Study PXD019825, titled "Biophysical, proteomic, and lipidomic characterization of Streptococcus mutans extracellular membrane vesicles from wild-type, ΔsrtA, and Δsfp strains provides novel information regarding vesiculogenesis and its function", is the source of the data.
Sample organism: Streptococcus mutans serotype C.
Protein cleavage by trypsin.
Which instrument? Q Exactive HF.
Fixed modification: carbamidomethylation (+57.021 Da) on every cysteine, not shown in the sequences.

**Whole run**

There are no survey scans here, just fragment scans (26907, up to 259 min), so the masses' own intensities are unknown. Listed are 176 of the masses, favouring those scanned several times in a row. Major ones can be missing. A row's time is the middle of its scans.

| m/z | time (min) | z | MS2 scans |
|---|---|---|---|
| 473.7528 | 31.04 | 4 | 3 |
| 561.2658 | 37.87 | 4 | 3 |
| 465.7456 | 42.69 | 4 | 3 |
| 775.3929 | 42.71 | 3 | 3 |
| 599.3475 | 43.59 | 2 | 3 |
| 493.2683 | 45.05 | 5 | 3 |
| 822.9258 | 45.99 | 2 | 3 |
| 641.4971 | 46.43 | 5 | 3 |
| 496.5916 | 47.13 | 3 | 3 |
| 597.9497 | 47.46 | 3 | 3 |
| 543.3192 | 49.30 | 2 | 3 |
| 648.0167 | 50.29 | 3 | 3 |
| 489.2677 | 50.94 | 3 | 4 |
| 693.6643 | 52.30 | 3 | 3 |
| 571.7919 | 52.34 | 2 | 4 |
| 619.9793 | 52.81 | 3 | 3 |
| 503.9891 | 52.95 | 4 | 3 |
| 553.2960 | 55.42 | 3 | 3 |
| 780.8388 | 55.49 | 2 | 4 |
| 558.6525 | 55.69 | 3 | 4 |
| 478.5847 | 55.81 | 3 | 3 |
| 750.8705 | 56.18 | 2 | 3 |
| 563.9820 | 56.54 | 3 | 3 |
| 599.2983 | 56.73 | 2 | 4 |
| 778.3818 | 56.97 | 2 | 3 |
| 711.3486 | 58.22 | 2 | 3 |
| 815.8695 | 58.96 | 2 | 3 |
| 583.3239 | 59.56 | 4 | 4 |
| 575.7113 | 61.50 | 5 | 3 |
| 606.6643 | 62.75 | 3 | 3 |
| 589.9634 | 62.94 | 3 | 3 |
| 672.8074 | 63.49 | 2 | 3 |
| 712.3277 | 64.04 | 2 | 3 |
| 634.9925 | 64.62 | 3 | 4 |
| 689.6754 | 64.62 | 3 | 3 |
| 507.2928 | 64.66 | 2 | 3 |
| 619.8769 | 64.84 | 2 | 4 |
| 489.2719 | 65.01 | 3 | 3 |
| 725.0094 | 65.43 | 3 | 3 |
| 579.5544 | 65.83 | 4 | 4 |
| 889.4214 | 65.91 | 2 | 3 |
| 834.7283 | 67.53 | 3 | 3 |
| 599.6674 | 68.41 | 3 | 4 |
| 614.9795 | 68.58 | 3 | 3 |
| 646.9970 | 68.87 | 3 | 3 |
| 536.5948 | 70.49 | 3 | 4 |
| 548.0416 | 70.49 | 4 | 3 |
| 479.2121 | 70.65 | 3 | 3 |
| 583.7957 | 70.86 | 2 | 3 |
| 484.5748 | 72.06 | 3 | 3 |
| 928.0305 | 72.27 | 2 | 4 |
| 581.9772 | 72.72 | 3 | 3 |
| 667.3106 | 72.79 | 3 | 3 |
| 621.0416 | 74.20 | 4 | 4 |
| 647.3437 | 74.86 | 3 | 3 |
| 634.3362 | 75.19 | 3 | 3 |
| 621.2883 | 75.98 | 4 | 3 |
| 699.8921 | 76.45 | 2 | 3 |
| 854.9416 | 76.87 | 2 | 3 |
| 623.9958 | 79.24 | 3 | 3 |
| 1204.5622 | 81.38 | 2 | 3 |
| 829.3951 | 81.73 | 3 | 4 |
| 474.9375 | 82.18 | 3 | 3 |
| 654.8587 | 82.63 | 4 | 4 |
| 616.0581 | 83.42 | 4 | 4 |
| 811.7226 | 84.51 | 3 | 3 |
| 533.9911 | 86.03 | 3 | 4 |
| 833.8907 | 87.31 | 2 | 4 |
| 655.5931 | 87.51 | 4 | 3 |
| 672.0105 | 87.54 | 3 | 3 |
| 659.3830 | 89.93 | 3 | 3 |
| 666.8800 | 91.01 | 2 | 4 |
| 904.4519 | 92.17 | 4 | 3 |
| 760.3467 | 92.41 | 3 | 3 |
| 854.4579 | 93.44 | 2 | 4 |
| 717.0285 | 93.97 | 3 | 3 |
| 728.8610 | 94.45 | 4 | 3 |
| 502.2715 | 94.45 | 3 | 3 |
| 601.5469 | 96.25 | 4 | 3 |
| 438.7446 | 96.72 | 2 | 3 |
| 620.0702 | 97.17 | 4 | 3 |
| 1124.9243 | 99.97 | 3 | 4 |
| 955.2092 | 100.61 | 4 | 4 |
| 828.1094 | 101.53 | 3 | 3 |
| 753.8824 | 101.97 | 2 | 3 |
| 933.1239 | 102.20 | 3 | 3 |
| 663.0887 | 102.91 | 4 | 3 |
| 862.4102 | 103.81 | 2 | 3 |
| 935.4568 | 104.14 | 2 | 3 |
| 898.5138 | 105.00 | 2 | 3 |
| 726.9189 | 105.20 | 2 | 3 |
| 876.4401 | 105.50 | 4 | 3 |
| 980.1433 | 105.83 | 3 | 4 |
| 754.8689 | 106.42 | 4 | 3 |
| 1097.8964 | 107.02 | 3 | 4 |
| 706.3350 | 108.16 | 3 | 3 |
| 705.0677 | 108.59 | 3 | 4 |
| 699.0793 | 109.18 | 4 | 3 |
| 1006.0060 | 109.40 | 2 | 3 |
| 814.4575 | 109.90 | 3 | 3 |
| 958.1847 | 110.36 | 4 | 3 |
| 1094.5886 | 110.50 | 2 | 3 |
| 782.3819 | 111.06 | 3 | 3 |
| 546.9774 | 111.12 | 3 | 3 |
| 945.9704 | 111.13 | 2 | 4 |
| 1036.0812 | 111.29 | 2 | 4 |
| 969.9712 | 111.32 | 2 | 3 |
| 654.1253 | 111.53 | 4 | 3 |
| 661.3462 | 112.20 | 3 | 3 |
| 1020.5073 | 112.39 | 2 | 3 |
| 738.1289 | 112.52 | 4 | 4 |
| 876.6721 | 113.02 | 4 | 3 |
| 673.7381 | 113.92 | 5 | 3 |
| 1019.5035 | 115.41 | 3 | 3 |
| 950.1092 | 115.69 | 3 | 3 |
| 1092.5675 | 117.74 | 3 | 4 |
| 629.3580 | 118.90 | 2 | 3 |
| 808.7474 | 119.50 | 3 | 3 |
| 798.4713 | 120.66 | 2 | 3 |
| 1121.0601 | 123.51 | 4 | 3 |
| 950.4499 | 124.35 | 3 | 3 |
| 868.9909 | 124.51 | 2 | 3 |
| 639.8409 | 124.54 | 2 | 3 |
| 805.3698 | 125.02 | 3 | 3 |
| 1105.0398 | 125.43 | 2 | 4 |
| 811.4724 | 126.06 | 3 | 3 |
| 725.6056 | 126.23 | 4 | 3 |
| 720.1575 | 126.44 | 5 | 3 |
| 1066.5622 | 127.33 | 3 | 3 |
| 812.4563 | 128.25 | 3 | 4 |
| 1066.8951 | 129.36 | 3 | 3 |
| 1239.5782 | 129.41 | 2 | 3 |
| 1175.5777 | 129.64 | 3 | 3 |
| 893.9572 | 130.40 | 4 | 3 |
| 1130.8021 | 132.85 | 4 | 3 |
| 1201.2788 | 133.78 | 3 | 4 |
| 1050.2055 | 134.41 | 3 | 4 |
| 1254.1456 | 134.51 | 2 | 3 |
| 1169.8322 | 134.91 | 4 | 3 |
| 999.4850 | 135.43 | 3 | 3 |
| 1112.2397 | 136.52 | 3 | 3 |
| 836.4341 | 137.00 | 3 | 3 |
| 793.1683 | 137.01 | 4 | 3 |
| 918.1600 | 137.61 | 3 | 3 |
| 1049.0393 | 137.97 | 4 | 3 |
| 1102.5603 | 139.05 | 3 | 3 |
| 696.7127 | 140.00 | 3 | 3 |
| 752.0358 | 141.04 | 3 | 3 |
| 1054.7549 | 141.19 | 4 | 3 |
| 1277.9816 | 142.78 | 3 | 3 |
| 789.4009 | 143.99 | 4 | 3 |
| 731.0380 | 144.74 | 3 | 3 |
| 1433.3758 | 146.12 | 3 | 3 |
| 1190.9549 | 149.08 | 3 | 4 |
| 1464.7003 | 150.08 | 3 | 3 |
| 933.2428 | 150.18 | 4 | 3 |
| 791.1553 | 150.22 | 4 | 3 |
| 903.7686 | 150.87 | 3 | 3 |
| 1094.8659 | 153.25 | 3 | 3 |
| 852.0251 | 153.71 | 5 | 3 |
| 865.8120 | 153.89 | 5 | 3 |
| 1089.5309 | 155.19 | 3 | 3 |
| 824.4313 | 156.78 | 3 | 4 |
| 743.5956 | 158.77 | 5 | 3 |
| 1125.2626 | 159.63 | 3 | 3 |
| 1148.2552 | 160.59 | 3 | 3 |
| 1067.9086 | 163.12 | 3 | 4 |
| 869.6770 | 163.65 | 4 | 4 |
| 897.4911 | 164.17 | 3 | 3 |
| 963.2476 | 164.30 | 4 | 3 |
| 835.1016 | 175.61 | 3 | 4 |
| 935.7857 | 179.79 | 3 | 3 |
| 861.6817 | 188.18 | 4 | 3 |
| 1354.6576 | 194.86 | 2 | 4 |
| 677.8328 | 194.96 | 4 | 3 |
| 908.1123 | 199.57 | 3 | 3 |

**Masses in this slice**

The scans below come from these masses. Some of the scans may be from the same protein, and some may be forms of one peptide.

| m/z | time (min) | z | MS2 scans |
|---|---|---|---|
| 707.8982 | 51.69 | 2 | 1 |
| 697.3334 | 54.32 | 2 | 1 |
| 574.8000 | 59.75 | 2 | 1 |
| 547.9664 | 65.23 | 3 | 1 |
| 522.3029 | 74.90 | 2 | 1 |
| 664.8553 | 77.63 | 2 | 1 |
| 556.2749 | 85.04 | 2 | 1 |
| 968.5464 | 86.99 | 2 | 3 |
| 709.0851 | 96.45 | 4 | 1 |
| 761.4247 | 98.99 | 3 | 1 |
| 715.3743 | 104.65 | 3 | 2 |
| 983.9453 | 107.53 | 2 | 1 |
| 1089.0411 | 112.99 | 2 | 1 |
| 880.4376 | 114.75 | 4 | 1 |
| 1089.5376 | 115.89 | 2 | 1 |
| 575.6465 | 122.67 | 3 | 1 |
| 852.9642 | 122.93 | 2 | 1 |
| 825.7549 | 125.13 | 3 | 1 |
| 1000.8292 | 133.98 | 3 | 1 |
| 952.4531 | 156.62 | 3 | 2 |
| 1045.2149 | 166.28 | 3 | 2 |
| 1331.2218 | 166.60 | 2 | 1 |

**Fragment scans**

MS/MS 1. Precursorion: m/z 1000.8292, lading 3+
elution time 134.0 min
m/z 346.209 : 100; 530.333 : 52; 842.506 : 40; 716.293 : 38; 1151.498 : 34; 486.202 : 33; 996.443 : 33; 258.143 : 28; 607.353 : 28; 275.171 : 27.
Top candidate: QYQTLLSYDGVELEFDQEALQAIAQK [60%]
From: ATP-dependent Clp protease ATP-binding subunit ClpX (clpX, Q8DUI0), if the peptide is right
Explained peaks: 258.143 y2-NH3, 275.171 y2, 346.209 y3, 530.333 y5, 842.506 y8

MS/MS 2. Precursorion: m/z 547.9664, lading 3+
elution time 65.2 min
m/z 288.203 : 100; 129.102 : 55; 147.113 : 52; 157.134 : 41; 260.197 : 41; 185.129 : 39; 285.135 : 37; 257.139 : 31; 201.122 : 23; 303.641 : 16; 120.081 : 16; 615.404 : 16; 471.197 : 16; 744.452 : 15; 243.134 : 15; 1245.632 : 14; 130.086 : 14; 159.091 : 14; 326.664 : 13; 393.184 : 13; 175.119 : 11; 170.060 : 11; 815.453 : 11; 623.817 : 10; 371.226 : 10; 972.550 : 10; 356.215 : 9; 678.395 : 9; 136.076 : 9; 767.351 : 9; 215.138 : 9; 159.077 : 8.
Top candidate: HFADKADIELLEIK [99%]
From: NAD(P)H-dependent oxidoreductase (IGS65_002800, A0AAX1K3X4)
Explained peaks: 120.081 immonium F, 129.102 y1-H2O, 130.086 y1-NH3, 147.113 y1, 215.138 int. IE-CO, 243.134 int. IE, 257.139 a2, 260.197 y2, 285.135 b2, 326.664 b6-H2O++, 371.226 y3-H2O, 393.184 b7++, 471.197 b4, 615.404 y5, 744.452 y6, 767.351 b7-H2O, 972.550 y8

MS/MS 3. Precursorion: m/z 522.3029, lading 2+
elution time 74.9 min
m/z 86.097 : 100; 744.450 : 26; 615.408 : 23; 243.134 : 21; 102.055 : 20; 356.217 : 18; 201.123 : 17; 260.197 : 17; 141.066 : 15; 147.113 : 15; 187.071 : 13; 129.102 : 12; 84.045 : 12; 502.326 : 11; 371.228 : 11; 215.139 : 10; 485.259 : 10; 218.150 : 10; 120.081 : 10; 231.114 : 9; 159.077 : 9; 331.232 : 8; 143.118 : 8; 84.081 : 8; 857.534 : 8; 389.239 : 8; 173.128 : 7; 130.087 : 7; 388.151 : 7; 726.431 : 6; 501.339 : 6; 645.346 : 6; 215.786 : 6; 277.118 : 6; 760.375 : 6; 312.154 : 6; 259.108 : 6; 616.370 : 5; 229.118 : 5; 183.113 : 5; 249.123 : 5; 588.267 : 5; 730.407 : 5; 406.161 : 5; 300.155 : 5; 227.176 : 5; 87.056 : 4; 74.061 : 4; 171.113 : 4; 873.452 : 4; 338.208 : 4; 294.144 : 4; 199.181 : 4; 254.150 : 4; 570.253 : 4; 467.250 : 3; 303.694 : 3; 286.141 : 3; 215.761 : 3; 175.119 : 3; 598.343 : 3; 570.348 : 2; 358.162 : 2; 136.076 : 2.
Compared with scan 2, the neutral mass is about 598.29 Da lighter. The peaks in common include scan 2's y1, y2, y5 and y6.
Top candidate: ADIELLEIK [99%]
From: NAD(P)H-dependent oxidoreductase (IGS65_002800, A0AAX1K3X4)
Explained peaks: 84.045 immonium E-H2O, 84.081 immonium K-NH3, 86.097 immonium L/I, 102.055 immonium E, 129.102 y1-H2O, 130.087 y1-NH3, 147.113 y1, 159.077 a2, 187.071 b2, 199.181 int. LL-CO, 201.123 int. DI-CO, 215.139 int. IE-CO, 227.176 int. LL, 229.118 int. DI, 243.134 int. IE, 260.197 y2, 300.155 b3, 338.208 int. IEL-H2O, 356.217 int. IEL, 358.162 int. DIE, 371.228 y3-H2O, 389.239 y3, 485.259 int. ELLE, 502.326 y4, 615.408 y5, 744.450 y6, 857.534 y7

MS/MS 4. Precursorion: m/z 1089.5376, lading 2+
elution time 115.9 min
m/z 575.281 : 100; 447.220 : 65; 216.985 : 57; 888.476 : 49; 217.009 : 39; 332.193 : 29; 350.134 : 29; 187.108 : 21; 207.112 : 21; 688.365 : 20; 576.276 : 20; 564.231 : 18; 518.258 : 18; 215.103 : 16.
Top candidate: DVSFDVNEGEVVSLIGAN(deam)GAGK [90%]
From: Branched chain amino acid ABC transporter, ATP-binding protein (livF, Q8DSU4)
Explained peaks: 187.108 a2, 215.103 b2, 332.193 y4, 350.134 int. SFD, 447.220 y5, 518.258 y6, 564.231 b5, 575.281 y7, 688.365 y8, 888.476 y10

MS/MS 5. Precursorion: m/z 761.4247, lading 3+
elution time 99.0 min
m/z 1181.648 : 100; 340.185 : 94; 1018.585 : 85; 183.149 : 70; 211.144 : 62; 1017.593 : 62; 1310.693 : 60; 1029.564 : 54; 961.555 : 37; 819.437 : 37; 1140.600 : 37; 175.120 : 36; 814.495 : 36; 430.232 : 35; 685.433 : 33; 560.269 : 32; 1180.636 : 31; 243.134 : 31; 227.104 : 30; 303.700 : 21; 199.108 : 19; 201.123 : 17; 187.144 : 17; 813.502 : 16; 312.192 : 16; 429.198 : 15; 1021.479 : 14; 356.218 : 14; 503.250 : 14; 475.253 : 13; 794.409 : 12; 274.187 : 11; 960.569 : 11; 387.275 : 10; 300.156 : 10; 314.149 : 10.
Top candidate: ADIELLEIKDIPIFNKPADK [90%]
From: NAD(P)H-dependent oxidoreductase (IGS65_002800, A0AAX1K3X4)
Explained peaks: 300.156 b3, 429.198 b4, 430.232 y4, 819.437 y7, 1029.564 y9, 1140.600 b10

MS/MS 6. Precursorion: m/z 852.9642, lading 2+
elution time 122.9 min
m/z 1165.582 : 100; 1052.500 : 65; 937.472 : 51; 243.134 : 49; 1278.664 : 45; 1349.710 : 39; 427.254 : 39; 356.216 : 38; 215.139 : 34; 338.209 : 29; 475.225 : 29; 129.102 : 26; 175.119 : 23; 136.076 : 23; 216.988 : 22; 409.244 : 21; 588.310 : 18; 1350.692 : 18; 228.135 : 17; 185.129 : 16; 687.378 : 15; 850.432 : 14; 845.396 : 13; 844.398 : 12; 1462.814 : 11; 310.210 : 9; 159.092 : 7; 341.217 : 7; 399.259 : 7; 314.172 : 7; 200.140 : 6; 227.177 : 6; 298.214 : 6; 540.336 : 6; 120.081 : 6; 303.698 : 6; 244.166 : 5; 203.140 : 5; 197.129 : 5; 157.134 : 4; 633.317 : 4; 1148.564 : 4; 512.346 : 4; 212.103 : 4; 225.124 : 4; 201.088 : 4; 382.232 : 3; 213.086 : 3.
Top candidate: ELLAILDSYVIGQDR [99%]
From: ATP-dependent Clp protease ATP-binding subunit ClpX (clpX, Q8DUI0)
Explained peaks: 136.076 immonium Y, 157.134 int. LA-CO, 175.119 y1, 185.129 int. LA, 215.139 a2, 225.124 b2-H2O, 227.177 int. LL, 243.134 b2, 298.214 int. LLA, 338.209 b3-H2O, 356.216 b3, 399.259 a4, 409.244 b4-H2O, 427.254 b4, 475.225 y4, 512.346 a5, 540.336 b5, 588.310 y5, 687.378 y6, 850.432 y7, 937.472 y8, 1052.500 y9, 1148.564 y10-NH3, 1165.582 y10, 1278.664 y11, 1349.710 y12

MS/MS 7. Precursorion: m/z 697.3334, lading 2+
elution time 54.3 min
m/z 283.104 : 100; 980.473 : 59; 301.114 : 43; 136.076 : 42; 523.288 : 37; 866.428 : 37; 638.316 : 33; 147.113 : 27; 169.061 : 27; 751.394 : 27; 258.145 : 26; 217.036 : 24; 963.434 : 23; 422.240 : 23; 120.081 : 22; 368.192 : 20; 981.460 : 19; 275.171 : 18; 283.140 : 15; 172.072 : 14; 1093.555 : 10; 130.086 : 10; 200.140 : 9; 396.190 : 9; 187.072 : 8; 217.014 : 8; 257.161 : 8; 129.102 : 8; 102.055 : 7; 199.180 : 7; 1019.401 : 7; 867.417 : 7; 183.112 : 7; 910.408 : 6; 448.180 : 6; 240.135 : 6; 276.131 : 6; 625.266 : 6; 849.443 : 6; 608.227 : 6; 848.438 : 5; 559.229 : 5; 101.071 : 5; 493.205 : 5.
Top candidate: EGNLNDLDTFQK [99%]
From: NAD(P)H-dependent oxidoreductase (IGS65_002800, A0AAX1K3X4)
Explained peaks: 101.071 immonium Q, 102.055 a1, 120.081 immonium F, 129.102 y1-H2O, 130.086 y1-NH3, 147.113 y1, 169.061 b2-H2O, 172.072 int. GN, 187.072 b2, 257.161 y2-H2O, 258.145 y2-NH3, 275.171 y2, 283.104 b3-H2O, 301.114 b3, 396.190 b4-H2O, 422.240 y3, 523.288 y4, 625.266 b6-H2O, 638.316 y5, 751.394 y6, 866.428 y7, 963.434 y8-NH3, 980.473 y8, 1093.555 y9

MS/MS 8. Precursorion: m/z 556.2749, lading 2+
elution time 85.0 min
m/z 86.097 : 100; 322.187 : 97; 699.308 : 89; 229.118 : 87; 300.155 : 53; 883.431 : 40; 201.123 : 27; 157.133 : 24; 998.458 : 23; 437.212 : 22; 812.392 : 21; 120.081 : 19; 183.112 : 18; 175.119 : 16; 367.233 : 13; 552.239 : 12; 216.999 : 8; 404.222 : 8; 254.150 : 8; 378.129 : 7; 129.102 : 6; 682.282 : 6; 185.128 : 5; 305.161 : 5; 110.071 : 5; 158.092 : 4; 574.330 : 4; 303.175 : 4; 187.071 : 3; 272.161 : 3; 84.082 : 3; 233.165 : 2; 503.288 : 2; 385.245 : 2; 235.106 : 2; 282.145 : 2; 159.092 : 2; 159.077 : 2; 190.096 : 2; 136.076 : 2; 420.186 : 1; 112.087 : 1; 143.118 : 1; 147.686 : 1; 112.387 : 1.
Top candidate: LDAIFDDFR [99%]
From: NAD(P)H-dependent oxidoreductase (IGS65_002800, A0AAX1K3X4)
Explained peaks: 86.097 immonium L/I, 112.087 immonium R-NH3, 120.081 immonium F, 157.133 int. AI-CO, 158.092 y1-NH3, 159.077 int. DA-CO, 175.119 y1, 185.128 int. AI, 187.071 int. DA, 201.123 a2, 229.118 b2, 272.161 a3, 282.145 b3-H2O, 300.155 b3, 305.161 y2-NH3, 322.187 y2, 378.129 int. FDD, 420.186 y3-NH3, 437.212 y3, 552.239 y4, 682.282 y5-NH3, 699.308 y5, 812.392 y6, 883.431 y7, 998.458 y8

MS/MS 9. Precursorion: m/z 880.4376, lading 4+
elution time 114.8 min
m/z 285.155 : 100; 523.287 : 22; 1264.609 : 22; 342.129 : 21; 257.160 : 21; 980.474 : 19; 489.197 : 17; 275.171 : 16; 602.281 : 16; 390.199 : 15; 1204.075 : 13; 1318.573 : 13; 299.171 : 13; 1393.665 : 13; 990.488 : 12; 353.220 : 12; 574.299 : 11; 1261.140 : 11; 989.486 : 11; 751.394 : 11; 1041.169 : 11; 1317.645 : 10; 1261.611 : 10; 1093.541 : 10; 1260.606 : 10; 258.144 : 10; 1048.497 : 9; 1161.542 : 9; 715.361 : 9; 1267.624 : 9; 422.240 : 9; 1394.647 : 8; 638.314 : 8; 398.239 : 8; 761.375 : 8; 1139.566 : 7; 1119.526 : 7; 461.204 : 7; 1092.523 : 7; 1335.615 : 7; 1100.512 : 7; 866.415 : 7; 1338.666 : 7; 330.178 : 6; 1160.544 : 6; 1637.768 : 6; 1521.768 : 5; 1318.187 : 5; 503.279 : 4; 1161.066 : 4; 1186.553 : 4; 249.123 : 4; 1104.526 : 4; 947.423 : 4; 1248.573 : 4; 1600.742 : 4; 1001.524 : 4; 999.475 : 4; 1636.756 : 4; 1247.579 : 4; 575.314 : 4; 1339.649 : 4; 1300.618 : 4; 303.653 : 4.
Compared with scan 7, the neutral mass is about 2125.07 Da heavier. Recurring here: scan 7's y2, y3, y4, y5, y6, y7, y8 and y9.
Top candidate: ANVLPDEFLLSHSLQAFDKEGNLNDLDTFQK [99%]
From: NAD(P)H-dependent oxidoreductase (IGS65_002800, A0AAX1K3X4)
Explained peaks: 249.123 int. TF, 257.160 a3, 258.144 y2-NH3, 275.171 y2, 285.155 b3, 342.129 int. PDE, 390.199 int. EFL, 398.239 b4, 422.240 y3, 489.197 int. PDEF, 523.287 y4, 602.281 int. PDEFL, 638.314 y5, 715.361 int. PDEFLL, 751.394 y6, 761.375 y13++, 866.415 y7, 980.474 y8, 990.488 b18-H2O++, 999.475 b27+++, 1041.169 y27+++, 1048.497 y18++, 1093.541 y9, 1160.544 y20++, 1204.075 y21++, 1247.579 y11-NH3, 1248.573 y11-NH3 iso1, 1260.606 y22++, 1261.140 b23-H2O++, 1261.611 b23-NH3++, 1264.609 y11, 1318.187 b24-H2O++, 1393.665 y12, 1521.768 y13, 1636.756 y14, 1637.768 y14 iso1

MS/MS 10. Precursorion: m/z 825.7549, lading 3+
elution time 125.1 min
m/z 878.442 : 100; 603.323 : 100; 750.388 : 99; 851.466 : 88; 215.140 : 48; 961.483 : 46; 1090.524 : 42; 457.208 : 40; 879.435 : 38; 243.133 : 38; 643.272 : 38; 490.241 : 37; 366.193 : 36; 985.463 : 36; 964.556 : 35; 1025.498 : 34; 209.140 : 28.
Top candidate: HVFPGLTVLENLEM(ox)GAFLSNNR picked at isotope +1 [85%]
From: Branched chain amino acid ABC transporter, ATP-binding protein (livF, Q8DSU4)
Explained peaks: 209.140 a2, 215.140 int. LT, 243.133 int. LE, 366.193 b3-H2O, 490.241 y4, 603.323 y5, 750.388 y6, 851.466 b8, 878.442 y8, 961.483 y9-CH4SO, 964.556 b9, 1025.498 y9, 1090.524 y10-CH4SO

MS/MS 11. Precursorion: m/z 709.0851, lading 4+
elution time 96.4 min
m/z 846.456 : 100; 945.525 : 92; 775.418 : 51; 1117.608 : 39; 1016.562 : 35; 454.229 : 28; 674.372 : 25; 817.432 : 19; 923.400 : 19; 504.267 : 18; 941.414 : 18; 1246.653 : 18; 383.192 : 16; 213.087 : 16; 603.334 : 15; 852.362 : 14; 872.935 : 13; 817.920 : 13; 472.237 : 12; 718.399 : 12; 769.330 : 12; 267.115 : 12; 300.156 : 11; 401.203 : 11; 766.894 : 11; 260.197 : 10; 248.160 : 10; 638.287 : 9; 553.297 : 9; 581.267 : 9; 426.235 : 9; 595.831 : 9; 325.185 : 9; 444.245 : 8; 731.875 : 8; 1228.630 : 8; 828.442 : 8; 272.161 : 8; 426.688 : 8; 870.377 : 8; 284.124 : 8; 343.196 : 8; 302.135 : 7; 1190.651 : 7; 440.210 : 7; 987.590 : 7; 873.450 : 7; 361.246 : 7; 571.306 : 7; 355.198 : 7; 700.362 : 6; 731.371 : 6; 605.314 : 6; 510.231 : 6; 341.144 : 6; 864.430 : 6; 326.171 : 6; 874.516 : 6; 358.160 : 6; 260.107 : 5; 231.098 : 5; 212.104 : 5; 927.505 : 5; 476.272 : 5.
Top candidate: TAEHAAGMTAMQTATDNADKVIEDLTK [90%]
From: ATP synthase gamma chain (atpG, P95788)
Explained peaks: 248.160 y2, 260.107 int. AGM, 284.124 b3-H2O, 302.135 b3, 343.196 int. DKV, 358.160 int. IED, 361.246 y3, 426.688 b9-H2O++, 476.272 y4, 510.231 b5, 581.267 b6, 605.314 y5, 638.287 b7, 718.399 y6, 731.371 y13++, 731.875 y13++ iso1, 766.894 y14++, 769.330 b8, 852.362 b9-H2O, 870.377 b9, 872.935 y16-NH3++, 923.400 b10-H2O, 941.414 b10
Likely co-fragmented peptide: GIETAVATAVDELK [z=2] - 260.197 y2, 300.156 b3, 401.203 b4, 472.237 b5, 504.267 y4, 571.306 b6, 603.334 y5, 674.372 y6, 775.418 y7, 846.456 y8, 945.525 y9, 1016.562 y10, 1117.608 y11, 1246.653 y12

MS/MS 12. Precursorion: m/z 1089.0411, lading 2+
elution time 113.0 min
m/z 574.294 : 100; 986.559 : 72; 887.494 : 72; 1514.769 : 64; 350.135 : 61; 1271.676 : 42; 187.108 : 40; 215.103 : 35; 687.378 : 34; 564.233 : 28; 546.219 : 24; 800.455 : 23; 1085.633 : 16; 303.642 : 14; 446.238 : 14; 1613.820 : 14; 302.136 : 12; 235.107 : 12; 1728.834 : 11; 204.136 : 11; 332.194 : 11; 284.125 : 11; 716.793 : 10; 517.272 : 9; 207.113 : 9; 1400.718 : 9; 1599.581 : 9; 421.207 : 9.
Relative to scan 4, the neutral mass is about 0.99 Da lighter. Recurring here: that scan's b2, b5 and y4. Moved by the same mass: scan 4's y5 to 446.238, y6 to 517.272, y7 to 574.294, y8 to 687.378, y10 to 887.494.
Top candidate: DVSFDVNEGEVVSLIGANGAGK [99%]
From: Branched chain amino acid ABC transporter, ATP-binding protein (livF, Q8DSU4)
Explained peaks: 187.108 a2, 204.136 y2, 207.113 int. SF-CO, 215.103 b2, 235.107 int. SF, 284.125 b3-H2O, 302.136 b3, 332.194 y4, 350.135 int. SFD, 446.238 y5, 517.272 y6, 546.219 b5-H2O, 564.233 b5, 574.294 y7, 687.378 y8, 800.455 y9, 887.494 y10, 986.559 y11, 1085.633 y12, 1271.676 y14, 1400.718 y15, 1514.769 y16, 1613.820 y17

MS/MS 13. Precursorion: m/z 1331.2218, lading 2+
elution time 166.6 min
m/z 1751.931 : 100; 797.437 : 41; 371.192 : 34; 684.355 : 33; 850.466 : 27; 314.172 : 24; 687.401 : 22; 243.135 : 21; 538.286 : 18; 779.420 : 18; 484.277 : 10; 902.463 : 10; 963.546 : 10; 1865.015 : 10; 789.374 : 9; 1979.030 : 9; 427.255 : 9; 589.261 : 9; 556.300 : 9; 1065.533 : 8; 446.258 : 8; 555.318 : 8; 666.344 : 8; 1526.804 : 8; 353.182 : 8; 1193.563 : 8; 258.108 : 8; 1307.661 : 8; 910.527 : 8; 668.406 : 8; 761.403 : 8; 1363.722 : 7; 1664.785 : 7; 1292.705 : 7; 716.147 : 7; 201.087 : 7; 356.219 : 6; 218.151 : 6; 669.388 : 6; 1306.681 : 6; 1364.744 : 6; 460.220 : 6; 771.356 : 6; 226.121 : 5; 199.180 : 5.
Top candidate: EAILEQLLPQYAESLIYGAIIDAK [99%]
From: ATP synthase gamma chain (atpG, P95788)
Explained peaks: 201.087 b2, 218.151 y2, 226.121 int. PQ, 243.135 int. LE, 258.108 int. EQ, 314.172 b3, 353.182 int. LEQ-H2O, 356.219 int. ILE, 371.192 int. LEQ, 427.255 b4, 446.258 y4, 460.220 int. PQYA, 484.277 int. ILEQ, 538.286 b5-H2O, 556.300 b5, 589.261 int. PQYAE, 666.344 b6-H2O, 669.388 y7-H2O, 684.355 b6, 687.401 y7, 779.420 b7-H2O, 797.437 b7, 850.466 y8, 910.527 b8, 963.546 y9, 1292.705 y12, 1363.722 y13, 1526.804 y14, 1751.931 y16, 1865.015 y17

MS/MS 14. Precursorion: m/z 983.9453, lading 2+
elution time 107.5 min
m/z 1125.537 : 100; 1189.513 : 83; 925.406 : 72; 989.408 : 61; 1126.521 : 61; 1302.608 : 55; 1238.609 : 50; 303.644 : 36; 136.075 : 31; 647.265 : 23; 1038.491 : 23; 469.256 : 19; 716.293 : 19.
Top candidate: GDDYTIISIGGM(ox)GSDFFR [60%]
From: ATP synthase gamma chain (atpG, P95788), if the peptide is right
Explained peaks: 136.075 immonium Y, 469.256 y3, 647.265 b6-H2O, 989.408 y9, 1125.537 y11-CH4SO, 1189.513 y11, 1238.609 y12-CH4SO, 1302.608 y12

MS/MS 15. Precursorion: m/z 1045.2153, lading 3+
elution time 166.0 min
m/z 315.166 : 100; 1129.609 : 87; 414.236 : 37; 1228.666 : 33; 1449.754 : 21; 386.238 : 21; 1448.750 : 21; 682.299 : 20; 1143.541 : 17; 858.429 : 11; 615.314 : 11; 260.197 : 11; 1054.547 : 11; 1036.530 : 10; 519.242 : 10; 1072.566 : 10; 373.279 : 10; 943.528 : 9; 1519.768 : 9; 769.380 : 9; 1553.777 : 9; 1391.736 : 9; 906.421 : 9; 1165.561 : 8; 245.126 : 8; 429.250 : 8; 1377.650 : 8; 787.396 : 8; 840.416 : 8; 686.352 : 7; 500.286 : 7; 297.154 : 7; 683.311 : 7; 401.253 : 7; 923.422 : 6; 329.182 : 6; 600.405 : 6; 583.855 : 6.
Top candidate: SLNVPFAIADATALTEAGYVGEDVENILLK [90%]
From: ATP-dependent Clp protease ATP-binding subunit ClpX (clpX, Q8DUI0)
Explained peaks: 245.126 int. PF, 260.197 y2, 297.154 b3-H2O, 315.166 b3, 373.279 y3, 386.238 a4, 414.236 b4, 429.250 int. PFAI, 500.286 int. PFAIA, 600.405 y5, 615.314 int. PFAIAD, 943.528 y8, 1129.609 y10, 1228.666 y11, 1391.736 y12, 1448.750 y13, 1449.754 y13 iso1

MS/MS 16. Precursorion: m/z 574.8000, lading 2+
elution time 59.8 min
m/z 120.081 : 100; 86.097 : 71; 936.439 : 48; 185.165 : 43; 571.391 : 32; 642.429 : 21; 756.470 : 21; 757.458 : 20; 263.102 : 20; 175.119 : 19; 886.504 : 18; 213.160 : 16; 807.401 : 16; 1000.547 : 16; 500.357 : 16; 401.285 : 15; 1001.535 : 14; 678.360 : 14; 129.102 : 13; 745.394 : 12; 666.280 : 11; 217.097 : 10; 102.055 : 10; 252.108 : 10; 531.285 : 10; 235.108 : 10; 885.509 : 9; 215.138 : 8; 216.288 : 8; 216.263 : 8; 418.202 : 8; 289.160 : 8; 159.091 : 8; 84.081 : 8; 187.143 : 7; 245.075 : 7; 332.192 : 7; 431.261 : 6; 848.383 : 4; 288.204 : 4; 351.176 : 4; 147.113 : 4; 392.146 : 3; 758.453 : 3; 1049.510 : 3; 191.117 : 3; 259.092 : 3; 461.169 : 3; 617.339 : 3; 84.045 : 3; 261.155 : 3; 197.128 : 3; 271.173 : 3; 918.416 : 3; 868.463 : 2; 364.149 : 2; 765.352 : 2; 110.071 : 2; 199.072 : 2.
Top candidate: VIEEFLENR [99%]
From: Acetylglutamate kinase (argB, Q8DV44)
Explained peaks: 84.045 immonium E-H2O, 86.097 immonium L/I, 102.055 immonium E, 120.081 immonium F, 175.119 y1, 185.165 a2, 213.160 b2, 259.092 int. EE, 289.160 y2, 418.202 y3, 531.285 y4, 678.360 y5, 807.401 y6, 918.416 y7-H2O, 936.439 y7, 1049.510 y8
Likely co-fragmented peptide: NHVGEEVTIGAWVANK [z=3] - 147.113 y1, 252.108 b2, 261.155 y2, 332.192 y3, 351.176 b3, 431.261 y4, 617.339 y5, 666.280 b6, 745.394 y7, 765.352 b7

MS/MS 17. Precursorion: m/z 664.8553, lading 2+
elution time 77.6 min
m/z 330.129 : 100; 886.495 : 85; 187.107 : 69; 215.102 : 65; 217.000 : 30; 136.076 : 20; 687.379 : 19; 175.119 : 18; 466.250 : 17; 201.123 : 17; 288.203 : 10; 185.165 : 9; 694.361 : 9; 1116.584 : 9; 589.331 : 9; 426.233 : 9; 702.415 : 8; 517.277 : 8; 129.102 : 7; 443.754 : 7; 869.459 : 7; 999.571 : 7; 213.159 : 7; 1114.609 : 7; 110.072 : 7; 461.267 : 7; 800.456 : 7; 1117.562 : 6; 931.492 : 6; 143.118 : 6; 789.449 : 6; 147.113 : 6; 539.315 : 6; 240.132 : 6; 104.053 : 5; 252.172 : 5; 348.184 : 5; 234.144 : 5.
Top candidate: DVDLPSLQLNSK [99%]
From: Carbonic anhydrase (cah, Q8CVC3)
Explained peaks: 129.102 y1-H2O, 147.113 y1, 187.107 a2, 201.123 int. SL, 215.102 b2, 234.144 y2, 330.129 b3, 348.184 y3, 426.233 int. PSLQ, 443.754 y8++, 461.267 y4, 539.315 int. PSLQL, 589.331 y5, 702.415 y6, 789.449 y7, 869.459 y8-NH3, 886.495 y8, 999.571 y9, 1114.609 y10

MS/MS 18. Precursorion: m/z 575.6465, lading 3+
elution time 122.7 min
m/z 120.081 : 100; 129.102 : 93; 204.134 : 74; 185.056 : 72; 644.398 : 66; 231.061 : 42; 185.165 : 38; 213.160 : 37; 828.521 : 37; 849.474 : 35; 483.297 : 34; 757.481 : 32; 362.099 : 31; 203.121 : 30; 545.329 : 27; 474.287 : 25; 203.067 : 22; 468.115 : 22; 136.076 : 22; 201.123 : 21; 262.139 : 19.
Top candidate: DDMVLVSHALLDLVGK [90%]
From: Acetylglutamate kinase (argB, Q8DV44)
Explained peaks: 129.102 y1-H2O, 185.165 int. VL-CO, 203.067 a2, 204.134 y2, 213.160 int. VL, 231.061 b2, 362.099 b3, 474.287 y9-H2O++, 483.297 y9++, 644.398 y6, 757.481 y7, 828.521 y8

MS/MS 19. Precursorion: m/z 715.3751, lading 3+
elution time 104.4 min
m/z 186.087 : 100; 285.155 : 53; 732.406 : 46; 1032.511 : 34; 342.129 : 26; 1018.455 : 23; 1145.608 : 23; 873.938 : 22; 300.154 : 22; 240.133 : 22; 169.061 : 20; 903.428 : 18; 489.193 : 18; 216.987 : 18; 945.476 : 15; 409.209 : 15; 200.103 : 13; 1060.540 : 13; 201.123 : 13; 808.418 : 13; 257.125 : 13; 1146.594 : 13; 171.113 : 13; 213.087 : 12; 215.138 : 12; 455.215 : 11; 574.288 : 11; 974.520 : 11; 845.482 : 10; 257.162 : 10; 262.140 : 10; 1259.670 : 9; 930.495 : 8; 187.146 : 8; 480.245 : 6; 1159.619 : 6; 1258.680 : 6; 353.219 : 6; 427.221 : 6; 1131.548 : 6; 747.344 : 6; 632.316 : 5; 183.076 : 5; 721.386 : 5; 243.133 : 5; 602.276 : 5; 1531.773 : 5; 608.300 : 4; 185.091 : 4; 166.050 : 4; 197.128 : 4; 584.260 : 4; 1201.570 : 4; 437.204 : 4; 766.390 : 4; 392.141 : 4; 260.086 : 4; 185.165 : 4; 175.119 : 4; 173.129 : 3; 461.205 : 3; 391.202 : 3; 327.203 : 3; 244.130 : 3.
Top candidate: ANVLPDEFLLSHSLQAFDK [99%]
From: NAD(P)H-dependent oxidoreductase (IGS65_002800, A0AAX1K3X4)
Explained peaks: 169.061 b2-NH3, 173.129 int. LS-CO, 185.091 int. PD-CO, 186.087 b2, 200.103 int. QA, 201.123 int. LS, 213.087 int. PD, 244.130 y2-H2O, 257.162 a3, 262.140 y2, 285.155 b3, 327.203 int. NVL, 342.129 int. PDE, 391.202 y3-H2O, 409.209 y3, 455.215 int. LPDE, 480.245 y4, 608.300 y5, 721.386 y6, 808.418 y7, 873.938 y15++, 945.476 y8, 1032.511 y9, 1145.608 y10, 1258.680 y11
Likely co-fragmented peptide: LGEIDGVDYFFR [z=2] - 171.113 b2, 175.119 y1, 300.154 b3, 632.316 y4, 747.344 y5, 1018.455 y8, 1131.548 y9

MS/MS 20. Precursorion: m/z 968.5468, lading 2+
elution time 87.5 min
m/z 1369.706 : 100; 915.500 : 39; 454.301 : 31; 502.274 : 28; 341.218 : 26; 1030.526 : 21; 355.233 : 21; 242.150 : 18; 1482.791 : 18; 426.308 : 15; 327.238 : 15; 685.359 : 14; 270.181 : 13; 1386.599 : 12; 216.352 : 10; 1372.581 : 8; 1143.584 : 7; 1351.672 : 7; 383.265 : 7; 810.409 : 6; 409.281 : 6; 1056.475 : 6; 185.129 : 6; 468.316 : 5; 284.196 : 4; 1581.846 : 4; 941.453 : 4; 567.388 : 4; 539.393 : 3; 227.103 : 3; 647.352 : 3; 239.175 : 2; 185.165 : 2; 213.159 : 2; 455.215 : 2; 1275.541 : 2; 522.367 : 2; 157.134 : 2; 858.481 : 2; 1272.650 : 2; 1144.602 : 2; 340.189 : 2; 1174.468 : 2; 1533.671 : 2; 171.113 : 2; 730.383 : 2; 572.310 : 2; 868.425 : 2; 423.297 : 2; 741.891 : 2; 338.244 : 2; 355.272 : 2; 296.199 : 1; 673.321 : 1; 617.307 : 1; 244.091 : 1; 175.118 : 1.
Top candidate: AIGLVIPELNGKLDGAAQR picked at isotope +1 [90%]
From: Glyceraldehyde-3-phosphate dehydrogenase (gapC, Q8DVV3)
Explained peaks: 157.134 a2, 175.118 y1, 185.129 b2, 242.150 b3, 244.091 int. DGA, 270.181 int. GLV, 284.196 int. IGL, 327.238 a4, 340.189 int. IPE, 355.233 b4, 383.265 int. IGLV, 423.297 int. LVIP, 426.308 a5, 454.301 b5, 502.274 y5, 539.393 a6, 567.388 b6, 617.307 y6, 730.383 y7, 858.481 y8, 915.500 y9

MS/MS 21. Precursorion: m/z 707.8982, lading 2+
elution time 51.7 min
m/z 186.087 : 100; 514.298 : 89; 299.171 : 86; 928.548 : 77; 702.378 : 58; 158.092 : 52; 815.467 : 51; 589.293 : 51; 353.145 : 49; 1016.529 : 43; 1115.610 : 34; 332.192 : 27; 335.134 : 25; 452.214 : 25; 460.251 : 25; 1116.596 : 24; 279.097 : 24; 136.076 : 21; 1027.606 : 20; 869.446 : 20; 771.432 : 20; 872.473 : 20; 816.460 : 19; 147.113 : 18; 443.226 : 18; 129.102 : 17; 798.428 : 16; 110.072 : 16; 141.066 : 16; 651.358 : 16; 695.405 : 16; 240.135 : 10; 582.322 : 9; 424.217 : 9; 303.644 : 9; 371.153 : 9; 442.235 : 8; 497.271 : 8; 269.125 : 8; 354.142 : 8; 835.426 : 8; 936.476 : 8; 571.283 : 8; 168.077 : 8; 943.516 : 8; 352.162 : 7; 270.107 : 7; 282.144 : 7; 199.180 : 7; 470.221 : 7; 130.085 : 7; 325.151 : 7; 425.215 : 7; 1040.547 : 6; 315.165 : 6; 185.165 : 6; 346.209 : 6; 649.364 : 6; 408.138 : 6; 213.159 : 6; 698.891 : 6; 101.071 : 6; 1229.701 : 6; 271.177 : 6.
Top candidate: QGTTVLLIEQNAK [99%]
From: Branched chain amino acid ABC transporter, ATP-binding protein (livF, Q8DSU4)
Explained peaks: 101.071 a1, 129.102 y1-H2O, 130.085 y1-NH3, 147.113 y1, 158.092 a2, 168.077 b2-H2O, 185.165 int. VL-CO, 186.087 b2, 213.159 int. VL, 269.125 b3-H2O, 270.107 b3-NH3, 315.165 y3-NH3, 332.192 y3, 371.153 b4-NH3, 443.226 y4-NH3, 460.251 y4, 470.221 b5-NH3, 571.283 y5-H2O, 582.322 b6-H2O, 589.293 y5, 695.405 b7-H2O, 698.891 p-H2O++, 702.378 y6, 798.428 y7-NH3, 815.467 y7, 928.548 y8, 1027.606 y9, 1229.701 y11
Likely co-fragmented peptide: NAIVFAFHPAAQK [z=2] - 299.171 b3, 346.209 y3, 514.298 y5, 651.358 y6, 1016.529 y9

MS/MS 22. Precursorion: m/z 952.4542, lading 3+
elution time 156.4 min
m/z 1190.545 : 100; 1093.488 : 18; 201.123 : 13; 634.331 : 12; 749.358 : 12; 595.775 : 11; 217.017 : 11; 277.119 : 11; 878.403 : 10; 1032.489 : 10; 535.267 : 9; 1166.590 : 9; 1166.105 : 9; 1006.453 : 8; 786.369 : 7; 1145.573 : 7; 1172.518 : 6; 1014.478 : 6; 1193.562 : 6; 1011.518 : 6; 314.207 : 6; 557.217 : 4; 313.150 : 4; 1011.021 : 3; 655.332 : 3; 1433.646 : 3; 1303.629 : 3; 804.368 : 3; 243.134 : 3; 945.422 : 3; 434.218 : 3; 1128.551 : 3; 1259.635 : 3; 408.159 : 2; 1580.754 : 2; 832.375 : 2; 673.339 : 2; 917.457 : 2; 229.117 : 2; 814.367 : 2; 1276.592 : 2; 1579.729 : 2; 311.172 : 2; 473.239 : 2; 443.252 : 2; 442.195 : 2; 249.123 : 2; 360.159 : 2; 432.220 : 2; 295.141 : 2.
Top candidate: SIIEETMLDLMFEIPSQEDVTCVR [99%]
From: ATP-dependent Clp protease ATP-binding subunit ClpX (clpX, Q8DUI0)
Explained peaks: 201.123 b2, 229.117 int. LD, 243.134 int. IE, 249.123 int. FE-CO, 277.119 int. FE, 295.141 int. PSQ-H2O, 313.150 int. PSQ, 314.207 b3, 360.159 int. MLD, 408.159 int. MFE, 434.218 y3, 442.195 int. PSQE, 443.252 b4, 473.239 int. MLDL, 535.267 y4, 557.217 int. PSQED, 595.775 y10++, 634.331 y5, 655.332 b6-H2O, 673.339 b6, 749.358 y6, 786.369 b7-H2O, 804.368 b7, 878.403 y7, 917.457 b8, 1006.453 y8, 1014.478 b9-H2O, 1032.489 b9, 1093.488 y9, 1145.573 b10, 1172.518 y10-H2O, 1190.545 y10, 1303.629 y11, 1579.729 y13

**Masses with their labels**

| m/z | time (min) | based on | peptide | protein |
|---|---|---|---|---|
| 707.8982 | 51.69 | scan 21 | QGTTVLLIEQNAK | livF |
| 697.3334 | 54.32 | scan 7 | EGNLNDLDTFQK | NAD(P)H-dependent oxidoreductase (A0AAX1K3X4) |
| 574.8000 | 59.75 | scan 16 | VIEEFLENR | argB |
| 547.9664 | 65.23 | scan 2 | HFADKADIELLEIK | NAD(P)H-dependent oxidoreductase (A0AAX1K3X4) |
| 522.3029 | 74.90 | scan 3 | ADIELLEIK | NAD(P)H-dependent oxidoreductase (A0AAX1K3X4) |
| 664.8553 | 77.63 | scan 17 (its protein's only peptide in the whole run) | DVDLPSLQLNSK | cah (rests on one peptide) |
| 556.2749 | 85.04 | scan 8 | LDAIFDDFR | NAD(P)H-dependent oxidoreductase (A0AAX1K3X4) |
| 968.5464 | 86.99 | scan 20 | AIGLVIPELNGKLDGAAQR picked at isotope +1 | gapC |
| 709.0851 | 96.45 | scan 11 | TAEHAAGMTAMQTATDNADKVIEDLTK | atpG |
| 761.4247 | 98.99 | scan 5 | ADIELLEIKDIPIFNKPADK | NAD(P)H-dependent oxidoreductase (A0AAX1K3X4) |
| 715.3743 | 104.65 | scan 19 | ANVLPDEFLLSHSLQAFDK | NAD(P)H-dependent oxidoreductase (A0AAX1K3X4) |
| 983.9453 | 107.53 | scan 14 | GDDYTIISIGGM(ox)GSDFFR (uncertain) | atpG, if the peptide is right |
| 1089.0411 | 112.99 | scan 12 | DVSFDVNEGEVVSLIGANGAGK | livF |
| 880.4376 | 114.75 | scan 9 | ANVLPDEFLLSHSLQAFDKEGNLNDLDTFQK | NAD(P)H-dependent oxidoreductase (A0AAX1K3X4) |
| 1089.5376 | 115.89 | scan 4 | DVSFDVNEGEVVSLIGAN(deam)GAGK | livF |
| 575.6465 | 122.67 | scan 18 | DDMVLVSHALLDLVGK | argB |
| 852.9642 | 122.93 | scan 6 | ELLAILDSYVIGQDR | clpX |
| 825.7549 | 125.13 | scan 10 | HVFPGLTVLENLEM(ox)GAFLSNNR picked at isotope +1 | livF |
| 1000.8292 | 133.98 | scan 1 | QYQTLLSYDGVELEFDQEALQAIAQK (uncertain) | clpX, if the peptide is right |
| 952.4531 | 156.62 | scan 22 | SIIEETMLDLMFEIPSQEDVTCVR | clpX |
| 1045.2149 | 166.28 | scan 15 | SLNVPFAIADATALTEAGYVGEDVENILLK | clpX |
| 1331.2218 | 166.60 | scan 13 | EAILEQLLPQYAESLIYGAIIDAK | atpG |

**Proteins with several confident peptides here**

- Scans 2, 3, 5, 7, 8, 9 and 19: 7 peptides of NAD(P)H-dependent oxidoreductase (IGS65_002800, A0AAX1K3X4). These scans cover residues 26-50 and 133-172 of its 200 residues.
- Scans 4, 10, 12 and 21: 3 peptides of Branched chain amino acid ABC transporter, ATP-binding protein (livF, Q8DSU4). These scans cover residues 21-42, 88-109 and 185-197 of its 236 residues.
- Scans 6, 15 and 22: 3 peptides of ATP-dependent Clp protease ATP-binding subunit ClpX (clpX, Q8DUI0). These scans cover residues 66-80, 134-163 and 369-392 of its 410 residues. Scan 1 may belong here too.
- Scans 11 and 13: 2 peptides of ATP synthase gamma chain (atpG, P95788). These scans cover residues 217-267 of its 292 residues. Scan 14 may belong here too.
- Scans 16 and 18: 2 peptides of Acetylglutamate kinase (argB, Q8DV44). These scans cover residues 68-83 and 130-138 of its 245 residues.